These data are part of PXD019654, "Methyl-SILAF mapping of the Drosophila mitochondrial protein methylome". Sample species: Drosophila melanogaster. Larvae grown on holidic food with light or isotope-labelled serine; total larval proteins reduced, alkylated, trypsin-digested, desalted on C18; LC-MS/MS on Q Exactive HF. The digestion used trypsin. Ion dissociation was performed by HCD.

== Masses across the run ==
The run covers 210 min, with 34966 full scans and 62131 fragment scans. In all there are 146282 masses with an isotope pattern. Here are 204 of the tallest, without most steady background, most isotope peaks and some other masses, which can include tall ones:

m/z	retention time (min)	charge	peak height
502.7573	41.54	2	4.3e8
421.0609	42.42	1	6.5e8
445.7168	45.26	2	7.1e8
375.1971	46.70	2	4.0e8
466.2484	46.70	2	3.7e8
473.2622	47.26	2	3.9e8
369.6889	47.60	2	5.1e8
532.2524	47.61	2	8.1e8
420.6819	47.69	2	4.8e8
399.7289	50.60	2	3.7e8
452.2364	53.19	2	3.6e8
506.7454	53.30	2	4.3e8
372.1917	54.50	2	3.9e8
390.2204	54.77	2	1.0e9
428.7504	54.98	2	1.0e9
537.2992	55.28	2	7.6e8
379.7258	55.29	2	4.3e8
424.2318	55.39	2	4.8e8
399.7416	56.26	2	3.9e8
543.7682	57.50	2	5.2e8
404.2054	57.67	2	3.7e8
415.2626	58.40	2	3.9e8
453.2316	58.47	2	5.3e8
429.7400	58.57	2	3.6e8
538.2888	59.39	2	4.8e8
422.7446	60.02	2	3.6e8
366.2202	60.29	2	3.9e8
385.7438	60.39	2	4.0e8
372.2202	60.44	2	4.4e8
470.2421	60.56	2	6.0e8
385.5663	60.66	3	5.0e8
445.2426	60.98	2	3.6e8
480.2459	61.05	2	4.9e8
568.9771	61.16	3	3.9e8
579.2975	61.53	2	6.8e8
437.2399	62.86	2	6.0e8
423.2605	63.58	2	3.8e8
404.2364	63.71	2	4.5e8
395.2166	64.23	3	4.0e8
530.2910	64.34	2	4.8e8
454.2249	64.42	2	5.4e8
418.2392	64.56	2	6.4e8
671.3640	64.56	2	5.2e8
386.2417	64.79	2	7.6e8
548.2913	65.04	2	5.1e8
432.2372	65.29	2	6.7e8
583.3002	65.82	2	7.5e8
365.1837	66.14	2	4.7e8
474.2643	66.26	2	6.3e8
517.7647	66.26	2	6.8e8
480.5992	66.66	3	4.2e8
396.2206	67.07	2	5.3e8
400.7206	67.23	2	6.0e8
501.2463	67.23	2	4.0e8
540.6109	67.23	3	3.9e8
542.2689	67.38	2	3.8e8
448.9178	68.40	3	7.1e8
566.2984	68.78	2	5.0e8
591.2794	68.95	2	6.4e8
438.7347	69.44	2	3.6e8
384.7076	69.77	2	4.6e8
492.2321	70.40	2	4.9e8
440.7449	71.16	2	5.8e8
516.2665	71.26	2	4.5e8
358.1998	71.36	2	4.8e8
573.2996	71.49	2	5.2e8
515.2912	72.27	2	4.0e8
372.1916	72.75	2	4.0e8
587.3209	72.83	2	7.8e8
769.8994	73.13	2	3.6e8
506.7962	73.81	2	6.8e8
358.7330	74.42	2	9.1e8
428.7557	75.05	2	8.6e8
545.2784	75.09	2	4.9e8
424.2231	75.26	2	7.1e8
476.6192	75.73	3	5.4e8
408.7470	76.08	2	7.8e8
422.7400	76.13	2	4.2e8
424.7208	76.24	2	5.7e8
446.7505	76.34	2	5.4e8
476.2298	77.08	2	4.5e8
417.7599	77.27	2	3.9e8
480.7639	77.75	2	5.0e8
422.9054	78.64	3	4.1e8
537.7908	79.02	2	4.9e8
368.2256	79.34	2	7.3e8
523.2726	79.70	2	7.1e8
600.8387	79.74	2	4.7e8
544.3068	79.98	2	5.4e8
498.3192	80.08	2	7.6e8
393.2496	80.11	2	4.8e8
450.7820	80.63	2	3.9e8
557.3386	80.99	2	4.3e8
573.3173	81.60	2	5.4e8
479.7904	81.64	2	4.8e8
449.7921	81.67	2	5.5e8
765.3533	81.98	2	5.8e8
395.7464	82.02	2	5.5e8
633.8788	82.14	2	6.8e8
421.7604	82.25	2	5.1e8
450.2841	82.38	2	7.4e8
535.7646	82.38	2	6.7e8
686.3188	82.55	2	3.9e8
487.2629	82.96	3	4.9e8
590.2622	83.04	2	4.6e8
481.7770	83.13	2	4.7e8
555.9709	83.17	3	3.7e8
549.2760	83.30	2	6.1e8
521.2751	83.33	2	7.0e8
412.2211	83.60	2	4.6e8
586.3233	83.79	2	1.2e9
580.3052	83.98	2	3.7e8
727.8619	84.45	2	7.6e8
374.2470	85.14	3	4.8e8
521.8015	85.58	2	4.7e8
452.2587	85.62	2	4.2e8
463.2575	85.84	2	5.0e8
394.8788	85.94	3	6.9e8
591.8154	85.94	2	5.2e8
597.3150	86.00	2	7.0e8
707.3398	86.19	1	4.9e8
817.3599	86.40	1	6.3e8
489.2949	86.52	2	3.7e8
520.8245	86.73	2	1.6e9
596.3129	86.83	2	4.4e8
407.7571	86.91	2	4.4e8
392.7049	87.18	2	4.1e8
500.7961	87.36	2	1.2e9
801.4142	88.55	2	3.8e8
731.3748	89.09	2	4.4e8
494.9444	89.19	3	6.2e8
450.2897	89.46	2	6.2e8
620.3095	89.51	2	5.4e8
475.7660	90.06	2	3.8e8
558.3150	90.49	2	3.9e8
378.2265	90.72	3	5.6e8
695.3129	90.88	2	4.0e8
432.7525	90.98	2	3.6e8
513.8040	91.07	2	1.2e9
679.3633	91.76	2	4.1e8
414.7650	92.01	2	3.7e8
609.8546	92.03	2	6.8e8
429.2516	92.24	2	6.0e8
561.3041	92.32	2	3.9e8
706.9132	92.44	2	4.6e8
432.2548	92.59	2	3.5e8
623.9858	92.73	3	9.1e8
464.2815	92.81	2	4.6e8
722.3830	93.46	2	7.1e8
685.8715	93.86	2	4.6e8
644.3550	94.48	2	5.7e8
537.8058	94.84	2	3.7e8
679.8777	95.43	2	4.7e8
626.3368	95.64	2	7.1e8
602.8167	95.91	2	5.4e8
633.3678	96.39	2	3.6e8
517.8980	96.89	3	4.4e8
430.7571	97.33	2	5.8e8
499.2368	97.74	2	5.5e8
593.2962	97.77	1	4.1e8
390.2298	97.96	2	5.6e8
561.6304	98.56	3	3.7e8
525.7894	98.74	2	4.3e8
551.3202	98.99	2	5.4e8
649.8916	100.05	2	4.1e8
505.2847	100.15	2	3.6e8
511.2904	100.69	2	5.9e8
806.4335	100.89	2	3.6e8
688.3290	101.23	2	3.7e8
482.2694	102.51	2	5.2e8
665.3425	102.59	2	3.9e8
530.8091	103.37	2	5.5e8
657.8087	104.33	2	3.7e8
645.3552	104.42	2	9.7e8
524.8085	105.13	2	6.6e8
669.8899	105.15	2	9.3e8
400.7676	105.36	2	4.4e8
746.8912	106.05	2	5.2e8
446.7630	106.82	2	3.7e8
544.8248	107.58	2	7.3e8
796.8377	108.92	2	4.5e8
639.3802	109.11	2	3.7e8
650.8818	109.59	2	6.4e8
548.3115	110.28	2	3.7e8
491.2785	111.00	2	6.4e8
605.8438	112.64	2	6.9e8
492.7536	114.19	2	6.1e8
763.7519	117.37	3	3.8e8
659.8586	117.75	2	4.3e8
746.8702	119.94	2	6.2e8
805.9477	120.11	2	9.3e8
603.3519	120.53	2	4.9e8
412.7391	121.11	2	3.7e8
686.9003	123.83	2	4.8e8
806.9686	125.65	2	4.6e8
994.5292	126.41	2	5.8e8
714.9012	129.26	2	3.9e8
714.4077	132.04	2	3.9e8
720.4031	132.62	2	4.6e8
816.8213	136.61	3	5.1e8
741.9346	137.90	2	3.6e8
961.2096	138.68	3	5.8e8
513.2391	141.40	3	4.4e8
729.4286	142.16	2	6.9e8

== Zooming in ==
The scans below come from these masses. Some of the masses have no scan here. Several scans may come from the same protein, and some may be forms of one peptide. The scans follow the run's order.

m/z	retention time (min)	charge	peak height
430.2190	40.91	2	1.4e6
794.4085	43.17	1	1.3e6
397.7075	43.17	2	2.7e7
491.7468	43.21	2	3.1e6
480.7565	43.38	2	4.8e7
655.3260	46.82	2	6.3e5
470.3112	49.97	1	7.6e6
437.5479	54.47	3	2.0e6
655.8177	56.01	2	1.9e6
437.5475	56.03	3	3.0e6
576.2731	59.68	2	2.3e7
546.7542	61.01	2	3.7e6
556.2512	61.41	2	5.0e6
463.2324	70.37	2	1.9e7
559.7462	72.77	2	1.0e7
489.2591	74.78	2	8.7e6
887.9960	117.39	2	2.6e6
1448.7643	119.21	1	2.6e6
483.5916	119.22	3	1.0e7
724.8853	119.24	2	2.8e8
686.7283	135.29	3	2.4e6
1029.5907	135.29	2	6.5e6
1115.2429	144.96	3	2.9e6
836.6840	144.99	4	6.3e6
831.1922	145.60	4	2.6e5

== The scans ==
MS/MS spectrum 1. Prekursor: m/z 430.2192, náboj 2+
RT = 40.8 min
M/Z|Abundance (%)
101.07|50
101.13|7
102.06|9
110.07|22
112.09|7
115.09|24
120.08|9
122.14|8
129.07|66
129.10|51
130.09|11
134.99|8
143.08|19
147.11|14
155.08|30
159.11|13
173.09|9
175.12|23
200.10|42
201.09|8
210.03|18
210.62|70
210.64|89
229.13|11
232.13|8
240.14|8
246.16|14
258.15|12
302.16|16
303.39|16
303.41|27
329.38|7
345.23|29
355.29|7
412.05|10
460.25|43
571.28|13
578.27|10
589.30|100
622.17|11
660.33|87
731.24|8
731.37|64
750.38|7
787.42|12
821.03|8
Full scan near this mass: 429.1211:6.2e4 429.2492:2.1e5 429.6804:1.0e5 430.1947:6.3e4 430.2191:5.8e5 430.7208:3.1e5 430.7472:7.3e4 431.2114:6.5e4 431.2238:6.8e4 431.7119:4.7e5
Putative IDs: {"GAAAEDVAR": "confident"}
From: Dihydrolipoyl dehydrogenase (Dld, Q9VVL7)
Interpreted peaks:
175.12 → y1
246.16 → y2
345.23 → y3
460.25 → y4
589.30 → y5
660.33 → y6
731.37 → y7
129.07 → b2
200.10 → b3
229.13 → y2-NH3
571.28 → y5-H2O
101.07 → a2
115.09 → int AA-CO
143.08 → int AA
173.09 → int AE-CO
201.09 → int AE
102.06 → immonium E
112.09 → immonium R-NH3

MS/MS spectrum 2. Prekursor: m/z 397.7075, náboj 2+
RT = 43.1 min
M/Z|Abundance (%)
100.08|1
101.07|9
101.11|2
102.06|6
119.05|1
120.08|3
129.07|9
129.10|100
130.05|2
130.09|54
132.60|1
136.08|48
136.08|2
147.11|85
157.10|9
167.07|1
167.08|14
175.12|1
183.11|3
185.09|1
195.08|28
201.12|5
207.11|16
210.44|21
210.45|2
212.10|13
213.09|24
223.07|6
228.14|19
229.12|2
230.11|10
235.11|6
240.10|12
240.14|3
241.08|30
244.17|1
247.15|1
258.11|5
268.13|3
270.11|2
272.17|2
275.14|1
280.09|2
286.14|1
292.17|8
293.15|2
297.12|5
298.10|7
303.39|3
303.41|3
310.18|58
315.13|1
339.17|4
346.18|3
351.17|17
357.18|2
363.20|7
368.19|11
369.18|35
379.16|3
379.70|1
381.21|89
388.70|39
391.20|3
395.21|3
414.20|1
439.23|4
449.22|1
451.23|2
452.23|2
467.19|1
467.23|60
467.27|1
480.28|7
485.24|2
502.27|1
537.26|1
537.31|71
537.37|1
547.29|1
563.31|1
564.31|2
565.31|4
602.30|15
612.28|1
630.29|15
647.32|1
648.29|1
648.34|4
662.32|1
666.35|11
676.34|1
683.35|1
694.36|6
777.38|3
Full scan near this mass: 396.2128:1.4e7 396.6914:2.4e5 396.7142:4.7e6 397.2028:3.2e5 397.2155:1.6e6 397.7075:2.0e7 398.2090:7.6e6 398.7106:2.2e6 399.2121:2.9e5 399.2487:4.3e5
Putative IDs: {"QEGVAYK": "confident"}
From: Dihydrolipoyl dehydrogenase (Dld, Q9VVL7)
Interpreted peaks:
147.11 → y1
310.18 → y2
381.21 → y3
480.28 → y4
537.31 → y5
666.35 → y6
258.11 → b2
315.13 → b3
414.20 → b4
485.24 → b5
129.10 → y1-H2O
130.09 → y1-NH3
292.17 → y2-H2O
293.15 → y2-NH3
363.20 → y3-H2O
648.34 → y6-H2O
240.10 → b2-H2O
241.08 → b2-NH3
297.12 → b3-H2O
298.10 → b3-NH3
467.23 → b5-H2O
630.29 → b6-H2O
101.07 → a1
230.11 → a2
388.70 → p-H2O++
157.10 → int GV
207.11 → int AY-CO
228.14 → int GVA
235.11 → int AY
268.13 → int EGV-H2O
286.14 → int EGV
357.18 → int EGVA
391.20 → int GVAY
101.11 → immonium K
102.06 → immonium E
136.08 → immonium Y

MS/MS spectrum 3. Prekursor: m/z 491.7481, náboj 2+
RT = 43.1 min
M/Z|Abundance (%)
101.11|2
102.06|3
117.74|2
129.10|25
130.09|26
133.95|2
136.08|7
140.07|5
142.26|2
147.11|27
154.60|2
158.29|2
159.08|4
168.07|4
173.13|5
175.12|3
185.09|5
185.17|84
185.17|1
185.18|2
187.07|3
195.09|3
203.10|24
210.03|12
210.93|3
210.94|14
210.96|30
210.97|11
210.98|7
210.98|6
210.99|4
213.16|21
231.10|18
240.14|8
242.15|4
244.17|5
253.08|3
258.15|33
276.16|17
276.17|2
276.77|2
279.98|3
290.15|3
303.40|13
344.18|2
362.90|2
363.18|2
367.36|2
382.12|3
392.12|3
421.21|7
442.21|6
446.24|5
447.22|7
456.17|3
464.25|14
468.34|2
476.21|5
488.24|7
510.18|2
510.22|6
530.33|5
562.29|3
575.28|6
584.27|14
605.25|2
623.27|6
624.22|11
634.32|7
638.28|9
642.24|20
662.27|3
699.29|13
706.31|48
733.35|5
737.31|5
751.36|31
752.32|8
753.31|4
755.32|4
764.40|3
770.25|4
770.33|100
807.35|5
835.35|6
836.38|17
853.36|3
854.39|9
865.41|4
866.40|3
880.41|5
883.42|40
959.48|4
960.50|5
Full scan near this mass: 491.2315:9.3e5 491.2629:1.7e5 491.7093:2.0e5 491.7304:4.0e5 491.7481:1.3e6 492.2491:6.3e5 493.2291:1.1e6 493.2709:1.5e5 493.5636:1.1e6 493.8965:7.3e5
Putative IDs: {"VLADQATDK with a sodium ion in place of a proton (+21.982 Da) (unlocalised)": "fairly confident"}
From: Dihydrolipoyl dehydrogenase (Dld, Q9VVL7)
Interpreted peaks:
147.11 → y1
562.29 → y5
699.29 → y6
770.33 → y7
883.42 → y8
442.21 → y8++
213.16 → b2
421.21 → b4
836.38 → b8
129.10 → y1-H2O
130.09 → y1-NH3
752.32 → y7-H2O
753.31 → y7-NH3
865.41 → y8-H2O
866.40 → y8-NH3
185.17 → a2
101.11 → immonium K

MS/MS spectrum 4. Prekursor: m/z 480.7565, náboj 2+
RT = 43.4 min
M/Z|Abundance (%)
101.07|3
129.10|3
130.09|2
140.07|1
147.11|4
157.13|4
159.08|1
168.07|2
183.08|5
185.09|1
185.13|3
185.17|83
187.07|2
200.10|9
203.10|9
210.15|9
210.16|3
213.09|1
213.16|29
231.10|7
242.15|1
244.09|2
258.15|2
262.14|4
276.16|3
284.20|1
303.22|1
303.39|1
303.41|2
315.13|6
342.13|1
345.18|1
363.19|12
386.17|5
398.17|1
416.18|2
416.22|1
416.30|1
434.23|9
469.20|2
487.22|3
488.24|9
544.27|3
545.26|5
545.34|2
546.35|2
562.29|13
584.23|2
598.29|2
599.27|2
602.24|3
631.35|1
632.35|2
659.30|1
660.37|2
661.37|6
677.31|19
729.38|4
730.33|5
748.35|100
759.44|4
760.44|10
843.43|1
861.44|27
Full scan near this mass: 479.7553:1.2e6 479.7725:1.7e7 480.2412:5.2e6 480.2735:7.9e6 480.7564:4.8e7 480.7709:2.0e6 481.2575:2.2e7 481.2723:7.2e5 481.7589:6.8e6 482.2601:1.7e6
Compared with scan 3, the neutral mass is about 21.98 Da lighter. Recurring here: scan 3's b2, y1 and y5. Shifted by that mass: that scan's y6 to 677.31, y7 to 748.35, y8 to 861.44.
Putative IDs: {"VLADQATDK": "confident"}
From: Dihydrolipoyl dehydrogenase (Dld, Q9VVL7)
Interpreted peaks:
147.11 → y1
262.14 → y2
363.19 → y3
434.23 → y4
562.29 → y5
677.31 → y6
748.35 → y7
861.44 → y8
213.16 → b2
284.20 → b3
129.10 → y1-H2O
130.09 → y1-NH3
345.18 → y3-H2O
416.22 → y4-H2O
544.27 → y5-H2O
545.26 → y5-NH3
659.30 → y6-H2O
730.33 → y7-H2O
843.43 → y8-H2O
185.17 → a2
157.13 → int LA-CO
159.08 → int AD-CO
185.13 → int LA
187.07 → int AD
244.09 → int DQ
315.13 → int ADQ
386.17 → int ADQA
416.18 → int DQAT
101.07 → immonium Q
Apparently also in the isolation window: AQVDEIRK [z=2] - b2 200.10, y2 303.22, y3 416.30, y4 545.34, y5 660.37, y6 759.44

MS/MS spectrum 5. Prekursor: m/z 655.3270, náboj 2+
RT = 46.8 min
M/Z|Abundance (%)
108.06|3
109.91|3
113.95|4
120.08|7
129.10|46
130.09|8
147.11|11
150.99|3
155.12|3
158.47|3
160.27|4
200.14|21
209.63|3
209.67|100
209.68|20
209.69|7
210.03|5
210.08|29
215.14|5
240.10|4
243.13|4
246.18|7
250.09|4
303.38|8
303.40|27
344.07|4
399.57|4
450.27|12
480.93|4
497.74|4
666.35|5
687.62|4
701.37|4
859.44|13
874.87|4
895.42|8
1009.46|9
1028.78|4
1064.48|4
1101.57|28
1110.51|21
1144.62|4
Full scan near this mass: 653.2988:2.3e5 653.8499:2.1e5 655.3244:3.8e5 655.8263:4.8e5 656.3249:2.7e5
Putative IDs: {"AKTNNDTDGFVK": "confident"}
From: Dihydrolipoyl dehydrogenase (Dld, Q9VVL7)
Interpreted peaks:
147.11 → y1
246.18 → y2
450.27 → y4
666.35 → y6
895.42 → y8
1009.46 → y9
1110.51 → y10
200.14 → b2
1064.48 → b10
129.10 → y1-H2O
130.09 → y1-NH3
120.08 → immonium F

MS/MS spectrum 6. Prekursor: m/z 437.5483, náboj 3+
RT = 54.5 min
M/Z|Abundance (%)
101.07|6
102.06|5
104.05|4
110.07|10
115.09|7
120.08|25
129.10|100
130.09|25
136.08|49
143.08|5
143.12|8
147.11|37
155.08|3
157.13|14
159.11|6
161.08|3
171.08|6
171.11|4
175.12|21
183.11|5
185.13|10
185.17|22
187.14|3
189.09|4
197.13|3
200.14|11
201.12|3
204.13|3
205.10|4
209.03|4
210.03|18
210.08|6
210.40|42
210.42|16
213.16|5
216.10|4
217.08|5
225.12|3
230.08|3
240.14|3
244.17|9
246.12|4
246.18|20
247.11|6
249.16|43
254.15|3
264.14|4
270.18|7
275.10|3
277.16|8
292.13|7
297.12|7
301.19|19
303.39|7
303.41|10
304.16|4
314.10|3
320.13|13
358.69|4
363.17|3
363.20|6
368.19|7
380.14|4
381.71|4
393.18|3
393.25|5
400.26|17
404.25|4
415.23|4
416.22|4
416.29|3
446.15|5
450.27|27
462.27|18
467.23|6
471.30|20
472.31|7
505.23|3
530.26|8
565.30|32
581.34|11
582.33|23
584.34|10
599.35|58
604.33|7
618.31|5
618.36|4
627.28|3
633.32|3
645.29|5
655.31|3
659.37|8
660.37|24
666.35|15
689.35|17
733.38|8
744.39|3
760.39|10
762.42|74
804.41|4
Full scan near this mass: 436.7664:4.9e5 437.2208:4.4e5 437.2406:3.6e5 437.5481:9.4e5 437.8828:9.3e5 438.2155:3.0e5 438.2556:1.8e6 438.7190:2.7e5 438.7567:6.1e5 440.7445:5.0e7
Relative to scan 5, this peptide measures about 0.98 Da heavier. Shared peaks include scan 5's b2, y1, y2, y4 and y6.
Putative IDs: {"AKTN(+0.98)NDTDGFVK": "tentative", "AKTNN(+0.98)DTDGFVK": "tentative"}
The site of the modification is ambiguous.
From: Dihydrolipoyl dehydrogenase (Dld, Q9VVL7)
Interpreted peaks (top candidate):
147.11 → y1
246.18 → y2
393.25 → y3
197.13 → y3++
450.27 → y4
565.30 → y5
666.35 → y6
200.14 → b2
301.19 → b3
416.22 → b4
530.26 → b5
645.29 → b6
129.10 → y1-H2O
130.09 → y1-NH3
183.11 → b2-NH3
627.28 → b6-H2O
304.16 → int GFV
320.13 → int DGF
446.15 → int TN(+0.98)ND
120.08 → immonium F

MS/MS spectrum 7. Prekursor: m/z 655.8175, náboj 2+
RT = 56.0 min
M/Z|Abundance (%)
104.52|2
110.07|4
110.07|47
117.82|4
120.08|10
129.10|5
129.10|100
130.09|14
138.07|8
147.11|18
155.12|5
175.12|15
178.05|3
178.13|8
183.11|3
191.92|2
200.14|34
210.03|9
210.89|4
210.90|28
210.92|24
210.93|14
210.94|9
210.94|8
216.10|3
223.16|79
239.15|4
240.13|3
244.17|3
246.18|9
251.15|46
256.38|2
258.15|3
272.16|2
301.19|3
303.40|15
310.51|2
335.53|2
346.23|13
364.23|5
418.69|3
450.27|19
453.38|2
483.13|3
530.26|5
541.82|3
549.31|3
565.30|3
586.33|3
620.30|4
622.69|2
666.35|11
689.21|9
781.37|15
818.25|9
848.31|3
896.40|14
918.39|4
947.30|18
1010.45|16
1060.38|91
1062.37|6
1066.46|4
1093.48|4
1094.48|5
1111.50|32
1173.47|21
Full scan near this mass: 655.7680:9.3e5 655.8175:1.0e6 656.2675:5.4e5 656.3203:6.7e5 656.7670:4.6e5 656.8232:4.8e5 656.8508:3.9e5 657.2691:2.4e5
Relative to scan 5, this peptide measures about 0.98 Da heavier. The peaks in common include that scan's b2, y1, y2, y4 and y6. Shifted by that mass: that scan's y8 to 896.40, y9 to 1010.45, y10 to 1111.50.
Putative IDs: {"AKTNN(+0.98)DTDGFVK": "confident"}
From: Dihydrolipoyl dehydrogenase (Dld, Q9VVL7)
Interpreted peaks:
147.11 → y1
246.18 → y2
450.27 → y4
565.30 → y5
666.35 → y6
781.37 → y7
896.40 → y8
1010.45 → y9
1111.50 → y10
620.30 → y11++
200.14 → b2
301.19 → b3
530.26 → b5
918.39 → b9
129.10 → y1-H2O
130.09 → y1-NH3
1093.48 → y10-H2O
183.11 → b2-NH3
120.08 → immonium F
1094.48 → y10-H2O M+1

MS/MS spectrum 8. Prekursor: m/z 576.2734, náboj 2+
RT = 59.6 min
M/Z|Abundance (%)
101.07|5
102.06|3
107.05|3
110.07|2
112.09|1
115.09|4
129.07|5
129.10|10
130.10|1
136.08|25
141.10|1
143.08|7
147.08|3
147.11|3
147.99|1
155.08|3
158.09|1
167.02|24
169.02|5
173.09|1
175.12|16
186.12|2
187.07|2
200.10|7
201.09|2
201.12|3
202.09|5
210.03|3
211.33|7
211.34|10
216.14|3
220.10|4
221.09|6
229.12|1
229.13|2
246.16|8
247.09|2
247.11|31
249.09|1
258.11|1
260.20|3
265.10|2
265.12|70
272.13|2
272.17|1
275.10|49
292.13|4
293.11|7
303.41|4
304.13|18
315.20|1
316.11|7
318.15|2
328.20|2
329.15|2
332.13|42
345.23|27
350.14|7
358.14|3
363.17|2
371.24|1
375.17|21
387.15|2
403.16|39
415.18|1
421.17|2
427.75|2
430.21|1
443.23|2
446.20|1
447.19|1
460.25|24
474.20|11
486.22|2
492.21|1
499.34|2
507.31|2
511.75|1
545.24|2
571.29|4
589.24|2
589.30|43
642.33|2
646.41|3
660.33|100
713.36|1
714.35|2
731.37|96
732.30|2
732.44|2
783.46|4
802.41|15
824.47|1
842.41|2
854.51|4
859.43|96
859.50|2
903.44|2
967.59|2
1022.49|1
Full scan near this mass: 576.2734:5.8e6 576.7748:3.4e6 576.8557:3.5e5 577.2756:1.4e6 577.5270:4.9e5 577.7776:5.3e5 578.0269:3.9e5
Compared with scan 1, the neutral mass is about 292.11 Da heavier. Recurring here: scan 1's y1, y2, y3, y4, y5, y6 and y7. Shifted by that mass: that scan's b2 to 421.17 (b4 here), b3 to 492.21 (b5 here).
Putative IDs: {"EYGAAAEDVAR": "confident"}
From: Dihydrolipoyl dehydrogenase (Dld, Q9VVL7)
Interpreted peaks:
175.12 → y1
246.16 → y2
345.23 → y3
460.25 → y4
589.30 → y5
660.33 → y6
731.37 → y7
802.41 → y8
859.43 → y9
1022.49 → y10
511.75 → y10++
293.11 → b2
350.14 → b3
421.17 → b4
492.21 → b5
158.09 → y1-NH3
229.13 → y2-NH3
328.20 → y3-NH3
443.23 → y4-NH3
571.29 → y5-H2O
642.33 → y6-H2O
713.36 → y7-H2O
714.35 → y7-NH3
842.41 → y9-NH3
275.10 → b2-H2O
332.13 → b3-H2O
403.16 → b4-H2O
474.20 → b5-H2O
545.24 → b6-H2O
102.06 → a1
265.12 → a2
101.07 → int GA-CO
115.09 → int AA-CO
129.07 → int GA
143.08 → int AA
173.09 → int AE-CO
200.10 → int GAA
201.09 → int AE
221.09 → int YG
272.13 → int AAE
292.13 → int YGA
316.11 → int AED
363.17 → int YGAA
387.15 → int AAED
415.18 → int AEDV
112.09 → immonium R-NH3
136.08 → immonium Y

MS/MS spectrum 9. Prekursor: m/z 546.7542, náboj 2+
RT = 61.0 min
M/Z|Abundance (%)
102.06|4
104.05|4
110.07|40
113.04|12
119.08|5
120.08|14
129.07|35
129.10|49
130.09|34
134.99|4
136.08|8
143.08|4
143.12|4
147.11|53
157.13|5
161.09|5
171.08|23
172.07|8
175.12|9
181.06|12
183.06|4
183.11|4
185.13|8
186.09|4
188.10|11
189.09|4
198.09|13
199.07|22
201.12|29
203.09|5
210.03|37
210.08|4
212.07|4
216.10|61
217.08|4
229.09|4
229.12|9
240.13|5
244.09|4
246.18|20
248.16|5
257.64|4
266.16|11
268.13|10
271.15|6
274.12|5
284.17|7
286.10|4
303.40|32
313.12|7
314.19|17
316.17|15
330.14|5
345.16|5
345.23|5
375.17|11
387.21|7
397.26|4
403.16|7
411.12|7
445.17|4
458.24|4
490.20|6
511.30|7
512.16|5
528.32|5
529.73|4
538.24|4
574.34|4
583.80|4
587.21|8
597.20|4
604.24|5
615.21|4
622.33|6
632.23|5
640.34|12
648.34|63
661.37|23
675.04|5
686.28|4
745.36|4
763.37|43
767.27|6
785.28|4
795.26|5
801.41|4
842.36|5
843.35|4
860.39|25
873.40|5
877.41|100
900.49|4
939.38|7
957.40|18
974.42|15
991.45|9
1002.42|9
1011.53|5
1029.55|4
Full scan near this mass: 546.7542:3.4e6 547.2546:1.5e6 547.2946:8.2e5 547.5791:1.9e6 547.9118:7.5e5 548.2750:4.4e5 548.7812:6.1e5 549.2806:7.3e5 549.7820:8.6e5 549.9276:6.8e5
Putative IDs: {"TNNDTD(-18.01)GFVK": "tentative", "TNNDT(-18.01)DGFVK": "doubtful"}
The site of the modification is ambiguous.
From: Dihydrolipoyl dehydrogenase (Dld, Q9VVL7)
Interpreted peaks (top candidate):
147.11 → y1
246.18 → y2
648.34 → y6
763.37 → y7
877.41 → y8
991.45 → y9
216.10 → b2
330.14 → b3
445.17 → b4
129.10 → y1-H2O
130.09 → y1-NH3
745.36 → y7-H2O
860.39 → y8-NH3
974.42 → y9-NH3
198.09 → b2-H2O
199.07 → b2-NH3
313.12 → b3-NH3
188.10 → a2
538.24 → p-NH3++
189.09 → int DT-CO
217.08 → int DT
229.09 → int NN
403.16 → int TD(-18.01)GF
120.08 → immonium F

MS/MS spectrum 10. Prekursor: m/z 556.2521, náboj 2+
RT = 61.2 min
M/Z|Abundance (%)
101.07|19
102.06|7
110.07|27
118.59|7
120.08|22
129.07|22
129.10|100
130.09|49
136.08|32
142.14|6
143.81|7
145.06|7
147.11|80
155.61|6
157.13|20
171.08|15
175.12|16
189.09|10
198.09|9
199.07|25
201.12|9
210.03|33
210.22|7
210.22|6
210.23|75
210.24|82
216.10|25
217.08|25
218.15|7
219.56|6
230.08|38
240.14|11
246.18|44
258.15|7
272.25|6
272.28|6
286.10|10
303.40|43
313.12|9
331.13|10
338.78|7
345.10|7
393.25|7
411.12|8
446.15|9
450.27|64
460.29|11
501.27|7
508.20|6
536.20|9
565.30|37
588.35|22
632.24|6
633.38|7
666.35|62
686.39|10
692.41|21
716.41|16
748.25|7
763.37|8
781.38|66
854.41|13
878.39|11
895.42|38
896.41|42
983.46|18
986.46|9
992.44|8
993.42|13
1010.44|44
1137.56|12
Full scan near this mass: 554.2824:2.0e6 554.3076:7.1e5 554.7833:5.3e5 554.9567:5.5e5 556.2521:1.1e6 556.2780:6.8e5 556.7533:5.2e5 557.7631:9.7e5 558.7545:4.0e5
Compared with scan 7, the neutral mass is about 199.13 Da lighter. Recurring here: scan 7's y1, y2, y4, y5, y6, y7, y8 and y9. Shifted by that mass: that scan's b5 to 331.13 (b3 here).
Putative IDs: {"TNN(+0.98)DTDGFVK": "leaning", "TN(+0.98)NDTDGFVK": "doubtful"}
The site of the modification is ambiguous.
From: Dihydrolipoyl dehydrogenase (Dld, Q9VVL7)
Interpreted peaks (top candidate):
147.11 → y1
246.18 → y2
393.25 → y3
450.27 → y4
565.30 → y5
666.35 → y6
781.38 → y7
896.41 → y8
1010.44 → y9
216.10 → b2
331.13 → b3
446.15 → b4
129.10 → y1-H2O
130.09 → y1-NH3
878.39 → y8-H2O
992.44 → y9-H2O
993.42 → y9-NH3
198.09 → b2-H2O
199.07 → b2-NH3
313.12 → b3-H2O
189.09 → int DT-CO
217.08 → int DT
230.08 → int NN(+0.98)
345.10 → int NN(+0.98)D
120.08 → immonium F

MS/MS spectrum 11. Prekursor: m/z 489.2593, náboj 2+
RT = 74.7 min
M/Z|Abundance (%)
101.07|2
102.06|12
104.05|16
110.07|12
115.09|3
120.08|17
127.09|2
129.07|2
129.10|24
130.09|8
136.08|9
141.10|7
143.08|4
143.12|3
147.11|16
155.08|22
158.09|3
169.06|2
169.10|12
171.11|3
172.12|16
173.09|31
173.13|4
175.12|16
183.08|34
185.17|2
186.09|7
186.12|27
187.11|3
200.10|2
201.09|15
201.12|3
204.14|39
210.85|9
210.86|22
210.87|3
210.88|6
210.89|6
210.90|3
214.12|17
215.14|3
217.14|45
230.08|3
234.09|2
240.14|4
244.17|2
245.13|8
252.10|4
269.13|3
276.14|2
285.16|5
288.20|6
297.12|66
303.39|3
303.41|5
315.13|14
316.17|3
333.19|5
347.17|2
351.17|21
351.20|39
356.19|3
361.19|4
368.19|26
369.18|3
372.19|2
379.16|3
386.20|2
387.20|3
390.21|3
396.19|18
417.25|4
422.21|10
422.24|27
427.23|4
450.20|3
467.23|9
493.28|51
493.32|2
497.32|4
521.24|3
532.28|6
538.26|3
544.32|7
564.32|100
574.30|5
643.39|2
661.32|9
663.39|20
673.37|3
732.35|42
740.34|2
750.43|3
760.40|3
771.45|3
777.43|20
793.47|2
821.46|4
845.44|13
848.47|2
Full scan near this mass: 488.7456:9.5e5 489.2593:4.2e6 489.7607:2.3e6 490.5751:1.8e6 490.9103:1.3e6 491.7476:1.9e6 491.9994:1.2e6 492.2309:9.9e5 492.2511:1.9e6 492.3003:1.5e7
Putative IDs: {"EANVAAAFGK": "confident"}
From: Dihydrolipoyl dehydrogenase (Dld, Q9VVL7)
Interpreted peaks:
147.11 → y1
204.14 → y2
351.20 → y3
422.24 → y4
493.28 → y5
564.32 → y6
663.39 → y7
777.43 → y8
848.47 → y9
201.09 → b2
315.13 → b3
129.10 → y1-H2O
130.09 → y1-NH3
186.12 → y2-H2O
187.11 → y2-NH3
333.19 → y3-H2O
760.40 → y8-NH3
183.08 → b2-H2O
297.12 → b3-H2O
396.19 → b4-H2O
467.23 → b5-H2O
538.26 → b6-H2O
102.06 → a1
173.09 → a2
115.09 → int AA-CO
143.08 → int AA
143.12 → int VA-CO
158.09 → int AN-CO
171.11 → int VA
186.09 → int AN
214.12 → int NV
276.14 → int AFG
285.16 → int ANV
347.17 → int AAFG
356.19 → int ANVA
361.19 → int AAAF
120.08 → immonium F

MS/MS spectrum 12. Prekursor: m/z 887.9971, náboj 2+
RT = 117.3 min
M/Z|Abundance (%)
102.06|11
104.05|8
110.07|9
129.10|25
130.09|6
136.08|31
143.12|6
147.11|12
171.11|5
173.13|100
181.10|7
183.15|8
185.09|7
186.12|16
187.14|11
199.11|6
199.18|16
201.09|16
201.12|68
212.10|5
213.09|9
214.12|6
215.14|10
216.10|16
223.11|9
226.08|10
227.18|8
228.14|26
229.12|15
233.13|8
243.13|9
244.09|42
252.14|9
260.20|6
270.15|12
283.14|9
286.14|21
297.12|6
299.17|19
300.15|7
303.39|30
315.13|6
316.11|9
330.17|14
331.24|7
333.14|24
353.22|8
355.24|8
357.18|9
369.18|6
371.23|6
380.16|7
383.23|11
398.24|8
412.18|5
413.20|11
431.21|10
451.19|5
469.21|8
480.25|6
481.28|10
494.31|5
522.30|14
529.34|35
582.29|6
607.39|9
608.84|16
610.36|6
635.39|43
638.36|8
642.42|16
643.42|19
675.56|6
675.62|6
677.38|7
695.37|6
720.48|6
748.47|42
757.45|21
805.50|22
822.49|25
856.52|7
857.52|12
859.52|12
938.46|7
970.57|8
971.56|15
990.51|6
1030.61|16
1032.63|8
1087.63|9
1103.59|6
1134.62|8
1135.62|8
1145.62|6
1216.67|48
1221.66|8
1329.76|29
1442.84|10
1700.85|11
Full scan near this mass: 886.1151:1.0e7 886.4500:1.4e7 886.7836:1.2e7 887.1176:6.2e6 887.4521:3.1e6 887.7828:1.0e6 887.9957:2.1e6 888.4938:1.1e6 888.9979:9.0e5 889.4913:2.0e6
Putative IDs: {"ILGTHIIGPGAGELINEA": "confident"}
From: Dihydrolipoyl dehydrogenase (Dld, Q9VVL7)
Interpreted peaks:
333.14 → y3
227.18 → b2
522.30 → b5
635.39 → b6
748.47 → b7
805.50 → b8
1030.61 → b11
1087.63 → b12
1216.67 → b13
608.84 → b13++
1329.76 → b14
1442.84 → b15
201.09 → y2-H2O
315.13 → y3-H2O
316.11 → y3-NH3
199.18 → a2
494.31 → a5
607.39 → a6
720.48 → a7
212.10 → int GPG
283.14 → int GPGA
300.15 → int GEL
357.18 → int INE
412.18 → int PGAGE
102.06 → immonium E
110.07 → immonium H

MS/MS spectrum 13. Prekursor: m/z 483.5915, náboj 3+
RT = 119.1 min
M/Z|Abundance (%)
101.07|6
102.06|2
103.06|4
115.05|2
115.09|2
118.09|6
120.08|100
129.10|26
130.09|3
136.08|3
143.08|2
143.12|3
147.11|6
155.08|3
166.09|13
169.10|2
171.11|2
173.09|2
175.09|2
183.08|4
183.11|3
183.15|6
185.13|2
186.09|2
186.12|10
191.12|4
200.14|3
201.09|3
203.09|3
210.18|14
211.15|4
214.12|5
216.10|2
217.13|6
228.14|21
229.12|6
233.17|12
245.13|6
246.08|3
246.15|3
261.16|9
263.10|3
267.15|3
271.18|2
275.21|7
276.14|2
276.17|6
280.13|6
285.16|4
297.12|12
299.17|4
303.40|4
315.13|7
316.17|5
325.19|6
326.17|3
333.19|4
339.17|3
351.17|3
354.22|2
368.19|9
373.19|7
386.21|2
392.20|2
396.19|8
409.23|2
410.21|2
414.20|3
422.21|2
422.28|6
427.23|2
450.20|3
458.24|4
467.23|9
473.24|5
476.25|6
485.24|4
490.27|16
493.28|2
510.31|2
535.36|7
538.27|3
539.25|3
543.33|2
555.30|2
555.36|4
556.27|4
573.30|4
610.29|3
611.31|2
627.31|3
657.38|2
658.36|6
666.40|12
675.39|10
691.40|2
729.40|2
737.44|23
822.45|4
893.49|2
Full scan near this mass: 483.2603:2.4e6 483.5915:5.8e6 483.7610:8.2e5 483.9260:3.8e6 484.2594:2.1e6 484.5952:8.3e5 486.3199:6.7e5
Compared with scan 11, this peptide measures about 471.25 Da heavier. Recurring here: scan 11's b2 and b3. Shifted by that mass: scan 11's y2 to 675.39 (y6 here), y3 to 822.45 (y7 here), y4 to 893.49 (y8 here).
Putative IDs: {"EANVAAAFGKPINF": "confident"}
From: Dihydrolipoyl dehydrogenase (Dld, Q9VVL7)
Interpreted peaks:
166.09 → y1
280.13 → y2
490.27 → y4
675.39 → y6
822.45 → y7
893.49 → y8
201.09 → b2
315.13 → b3
414.20 → b4
485.24 → b5
556.27 → b6
627.31 → b7
263.10 → y2-NH3
473.24 → y4-NH3
658.36 → y6-NH3
183.08 → b2-H2O
297.12 → b3-H2O
396.19 → b4-H2O
467.23 → b5-H2O
538.27 → b6-H2O
539.25 → b6-NH3
610.29 → b7-NH3
102.06 → a1
173.09 → a2
386.21 → a4
214.12 → int AAA
276.14 → int AFG
285.16 → int ANV
325.19 → int PIN
333.19 → int FGK
120.08 → immonium F

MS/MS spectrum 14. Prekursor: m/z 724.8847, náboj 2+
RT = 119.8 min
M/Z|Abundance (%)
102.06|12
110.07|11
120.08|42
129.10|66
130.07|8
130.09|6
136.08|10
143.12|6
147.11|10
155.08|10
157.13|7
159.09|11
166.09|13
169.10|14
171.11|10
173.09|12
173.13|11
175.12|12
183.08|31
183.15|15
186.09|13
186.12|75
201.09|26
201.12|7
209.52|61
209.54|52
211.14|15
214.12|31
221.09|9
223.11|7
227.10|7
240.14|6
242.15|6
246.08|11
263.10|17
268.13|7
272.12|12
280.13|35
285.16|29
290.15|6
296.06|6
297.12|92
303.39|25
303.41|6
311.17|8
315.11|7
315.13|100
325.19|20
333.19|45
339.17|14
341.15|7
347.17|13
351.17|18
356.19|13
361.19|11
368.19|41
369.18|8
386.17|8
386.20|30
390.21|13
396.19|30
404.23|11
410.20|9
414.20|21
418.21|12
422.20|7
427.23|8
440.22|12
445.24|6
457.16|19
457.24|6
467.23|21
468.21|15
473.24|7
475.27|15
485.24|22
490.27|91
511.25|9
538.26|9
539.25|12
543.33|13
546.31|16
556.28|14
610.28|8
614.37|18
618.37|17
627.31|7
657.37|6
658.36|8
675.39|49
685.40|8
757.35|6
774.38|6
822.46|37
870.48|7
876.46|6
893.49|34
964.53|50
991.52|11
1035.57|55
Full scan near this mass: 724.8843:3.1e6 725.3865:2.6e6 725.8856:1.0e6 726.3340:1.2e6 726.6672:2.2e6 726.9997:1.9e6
Same neutral mass as scan 13, in a different charge state. Shared peaks include scan 13's b6, b7, y1, y2, y4, y6, y7 and y8.
Putative IDs: {"EANVAAAFGKPINF": "confident"}
From: Dihydrolipoyl dehydrogenase (Dld, Q9VVL7)
Interpreted peaks:
166.09 → y1
280.13 → y2
490.27 → y4
618.37 → y5
675.39 → y6
822.46 → y7
893.49 → y8
964.53 → y9
1035.57 → y10
201.09 → b2
315.13 → b3
414.20 → b4
485.24 → b5
556.28 → b6
627.31 → b7
774.38 → b8
263.10 → y2-NH3
473.24 → y4-NH3
658.36 → y6-NH3
876.46 → y8-NH3
183.08 → b2-H2O
297.12 → b3-H2O
396.19 → b4-H2O
467.23 → b5-H2O
468.21 → b5-NH3
538.26 → b6-H2O
539.25 → b6-NH3
610.28 → b7-NH3
757.35 → b8-NH3
102.06 → a1
173.09 → a2
386.20 → a4
457.24 → a5
143.12 → int VA-CO
171.11 → int VA
183.15 → int PI-CO
186.09 → int AN
186.12 → int GK
211.14 → int PI
214.12 → int NV
242.15 → int VAA
285.16 → int ANV
290.15 → int AAF
325.19 → int PIN
333.19 → int FGK
347.17 → int AAFG
356.19 → int ANVA
361.19 → int AAAF
404.23 → int AFGK
120.08 → immonium F

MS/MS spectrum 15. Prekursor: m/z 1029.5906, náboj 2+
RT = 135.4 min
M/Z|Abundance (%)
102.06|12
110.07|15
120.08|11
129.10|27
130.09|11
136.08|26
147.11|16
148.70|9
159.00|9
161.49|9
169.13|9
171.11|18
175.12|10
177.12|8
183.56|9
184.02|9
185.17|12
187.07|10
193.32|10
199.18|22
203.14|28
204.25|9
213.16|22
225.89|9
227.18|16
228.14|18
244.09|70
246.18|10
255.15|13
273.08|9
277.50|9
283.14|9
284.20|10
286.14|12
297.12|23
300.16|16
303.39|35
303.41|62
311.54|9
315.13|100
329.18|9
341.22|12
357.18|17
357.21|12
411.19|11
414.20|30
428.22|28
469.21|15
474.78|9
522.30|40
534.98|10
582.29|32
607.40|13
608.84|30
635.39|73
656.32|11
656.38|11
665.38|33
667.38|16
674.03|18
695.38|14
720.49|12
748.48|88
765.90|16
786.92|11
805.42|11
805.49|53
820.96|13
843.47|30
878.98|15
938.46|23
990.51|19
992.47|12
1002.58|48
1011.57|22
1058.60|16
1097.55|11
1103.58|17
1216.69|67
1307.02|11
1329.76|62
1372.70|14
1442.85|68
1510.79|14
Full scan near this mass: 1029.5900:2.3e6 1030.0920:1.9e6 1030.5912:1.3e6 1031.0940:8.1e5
Compared with scan 12, this peptide measures about 283.19 Da heavier. The peaks in common include that scan's b2, b5, b6, b7, b8, b13++, b14 and b15.
Putative IDs: {"ILGTHIIGPGAGELINEAVLA": "confident"}
From: Dihydrolipoyl dehydrogenase (Dld, Q9VVL7)
Interpreted peaks:
203.14 → y2
227.18 → b2
284.20 → b3
522.30 → b5
635.39 → b6
748.48 → b7
805.49 → b8
608.84 → b13++
1329.76 → b14
665.38 → b14++
1442.85 → b15
843.47 → b17++
878.98 → b18++
199.18 → a2
607.40 → a6
283.14 → int GPGA
297.12 → int NEA-H2O
300.16 → int GEL
315.13 → int NEA
341.22 → int LIN
357.18 → int INE
414.20 → int NEAV
428.22 → int INEA
102.06 → immonium E
110.07 → immonium H

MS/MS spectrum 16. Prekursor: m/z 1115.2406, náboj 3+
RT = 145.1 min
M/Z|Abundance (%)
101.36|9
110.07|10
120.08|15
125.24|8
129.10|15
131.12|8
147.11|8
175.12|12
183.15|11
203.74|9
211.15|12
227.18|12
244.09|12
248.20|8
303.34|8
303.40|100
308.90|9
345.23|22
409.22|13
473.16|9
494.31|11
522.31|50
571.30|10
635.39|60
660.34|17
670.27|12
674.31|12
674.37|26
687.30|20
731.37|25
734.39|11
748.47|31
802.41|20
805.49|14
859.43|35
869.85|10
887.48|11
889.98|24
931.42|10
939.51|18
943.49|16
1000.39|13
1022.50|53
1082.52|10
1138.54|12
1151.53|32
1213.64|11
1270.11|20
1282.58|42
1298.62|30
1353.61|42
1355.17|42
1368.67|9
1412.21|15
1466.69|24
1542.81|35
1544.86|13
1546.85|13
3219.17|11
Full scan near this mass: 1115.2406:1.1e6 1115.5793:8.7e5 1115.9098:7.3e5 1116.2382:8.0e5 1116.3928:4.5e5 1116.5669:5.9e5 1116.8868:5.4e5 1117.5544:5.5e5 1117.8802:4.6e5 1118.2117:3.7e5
Compared with scan 15, this peptide measures about 1285.53 Da heavier. Recurring here: scan 15's b2, b5, b6, b7 and b8.
Putative IDs: {"ILGTHIIGPGAGELINEAVLAMEYGAAAEDVAR plus a sodium ion in place of a proton (+21.982 Da), site not determined": "fairly confident"}
From: Dihydrolipoyl dehydrogenase (Dld, Q9VVL7)
Interpreted peaks:
175.12 → y1
345.23 → y3
660.34 → y6
731.37 → y7
802.41 → y8
859.43 → y9
1022.50 → y10
1151.53 → y11
1282.58 → y12
1353.61 → y13
1466.69 → y14
1270.11 → y25++
1298.62 → y26++
1355.17 → y27++
227.18 → b2
522.31 → b5
635.39 → b6
748.47 → b7
805.49 → b8
889.98 → b18++
939.51 → b19++
494.31 → a5
244.09 → int NE
409.22 → int LGTH
110.07 → immonium H

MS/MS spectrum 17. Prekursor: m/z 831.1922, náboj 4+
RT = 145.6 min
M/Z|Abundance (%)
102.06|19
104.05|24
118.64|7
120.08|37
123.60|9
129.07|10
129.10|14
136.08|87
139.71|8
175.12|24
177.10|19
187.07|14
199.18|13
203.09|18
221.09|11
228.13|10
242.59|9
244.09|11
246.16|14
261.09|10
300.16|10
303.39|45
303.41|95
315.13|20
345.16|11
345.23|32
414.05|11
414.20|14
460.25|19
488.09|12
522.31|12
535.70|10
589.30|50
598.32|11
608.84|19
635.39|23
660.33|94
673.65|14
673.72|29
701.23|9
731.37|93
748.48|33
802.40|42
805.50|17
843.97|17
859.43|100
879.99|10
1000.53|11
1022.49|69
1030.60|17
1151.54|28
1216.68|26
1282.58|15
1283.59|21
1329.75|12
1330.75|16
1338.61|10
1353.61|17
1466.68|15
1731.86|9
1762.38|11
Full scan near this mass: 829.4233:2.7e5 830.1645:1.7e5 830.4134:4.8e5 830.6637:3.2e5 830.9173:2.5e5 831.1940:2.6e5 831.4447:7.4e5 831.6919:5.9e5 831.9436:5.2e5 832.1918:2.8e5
Relative to scan 16, the neutral mass is about 21.96 Da lighter. Shared peaks include scan 16's y6, y7, y8, y9, y10, y11, y12 and y13.
Putative IDs: {"ILGTHIIGPGAGELINEAVLAMEYGAAAEDVAR": "confident"}
From: Dihydrolipoyl dehydrogenase (Dld, Q9VVL7)
Interpreted peaks:
175.12 → y1
246.16 → y2
345.23 → y3
460.25 → y4
589.30 → y5
660.33 → y6
731.37 → y7
802.40 → y8
859.43 → y9
1022.49 → y10
1151.54 → y11
1282.58 → y12
1353.61 → y13
522.31 → b5
635.39 → b6
748.48 → b7
805.50 → b8
1030.60 → b11
1216.68 → b13
608.84 → b13++
1329.75 → b14
199.18 → a2
129.07 → int GA
187.07 → int GE
203.09 → int AM
221.09 → int YG
228.13 → int IN
244.09 → int NE
261.09 → int ME
300.16 → int GEL
315.13 → int NEA
414.20 → int NEAV
102.06 → immonium E
104.05 → immonium M
136.08 → immonium Y
1283.59 → y12 M+1
1330.75 → b14 M+1

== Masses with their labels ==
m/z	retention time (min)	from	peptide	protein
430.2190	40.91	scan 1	GAAAEDVAR	Dld
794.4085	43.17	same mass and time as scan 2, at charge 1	QEGVAYK	Dld
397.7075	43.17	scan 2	QEGVAYK	Dld
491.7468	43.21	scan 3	VLADQATDK, carrying a sodium ion in place of a proton (+21.982 Da) at an undetermined site	Dld
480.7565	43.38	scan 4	VLADQATDK	Dld
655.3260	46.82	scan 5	AKTNNDTDGFVK	Dld
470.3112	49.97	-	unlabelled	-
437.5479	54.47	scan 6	AKTN(+0.98)NDTDGFVK (site uncertain)	Dld
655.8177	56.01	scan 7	AKTNN(+0.98)DTDGFVK	Dld
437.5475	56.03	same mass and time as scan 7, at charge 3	AKTNN(+0.98)DTDGFVK	Dld
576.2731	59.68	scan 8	EYGAAAEDVAR	Dld
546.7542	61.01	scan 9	TNNDTD(-18.01)GFVK (site uncertain)	Dld
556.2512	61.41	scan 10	TNN(+0.98)DTDGFVK (site uncertain)	Dld
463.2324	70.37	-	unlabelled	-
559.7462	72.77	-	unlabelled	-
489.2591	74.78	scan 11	EANVAAAFGK	Dld
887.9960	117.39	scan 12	ILGTHIIGPGAGELINEA	Dld
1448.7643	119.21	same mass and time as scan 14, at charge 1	EANVAAAFGKPINF	Dld
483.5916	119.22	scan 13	EANVAAAFGKPINF	Dld
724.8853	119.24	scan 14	EANVAAAFGKPINF	Dld
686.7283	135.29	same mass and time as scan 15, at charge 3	ILGTHIIGPGAGELINEAVLA	Dld
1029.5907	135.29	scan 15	ILGTHIIGPGAGELINEAVLA	Dld
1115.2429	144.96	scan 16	ILGTHIIGPGAGELINEAVLAMEYGAAAEDVAR plus a sodium ion in place of a proton (+21.982 Da), site not determined	Dld
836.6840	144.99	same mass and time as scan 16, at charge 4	ILGTHIIGPGAGELINEAVLAMEYGAAAEDVAR + a sodium ion in place of a proton (+21.982 Da) (site open)	Dld
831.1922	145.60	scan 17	ILGTHIIGPGAGELINEAVLAMEYGAAAEDVAR	Dld

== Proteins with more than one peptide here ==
- Scans 1, 2, 3, 4, 5, 6, 7, 8, 9, 10, 11, 12, 13, 14, 15, 16 and 17: 11 peptides of Dihydrolipoyl dehydrogenase (Dld, Q9VVL7). These scans cover residues 406-412, 424-477 and 491-504 of its 504 residues.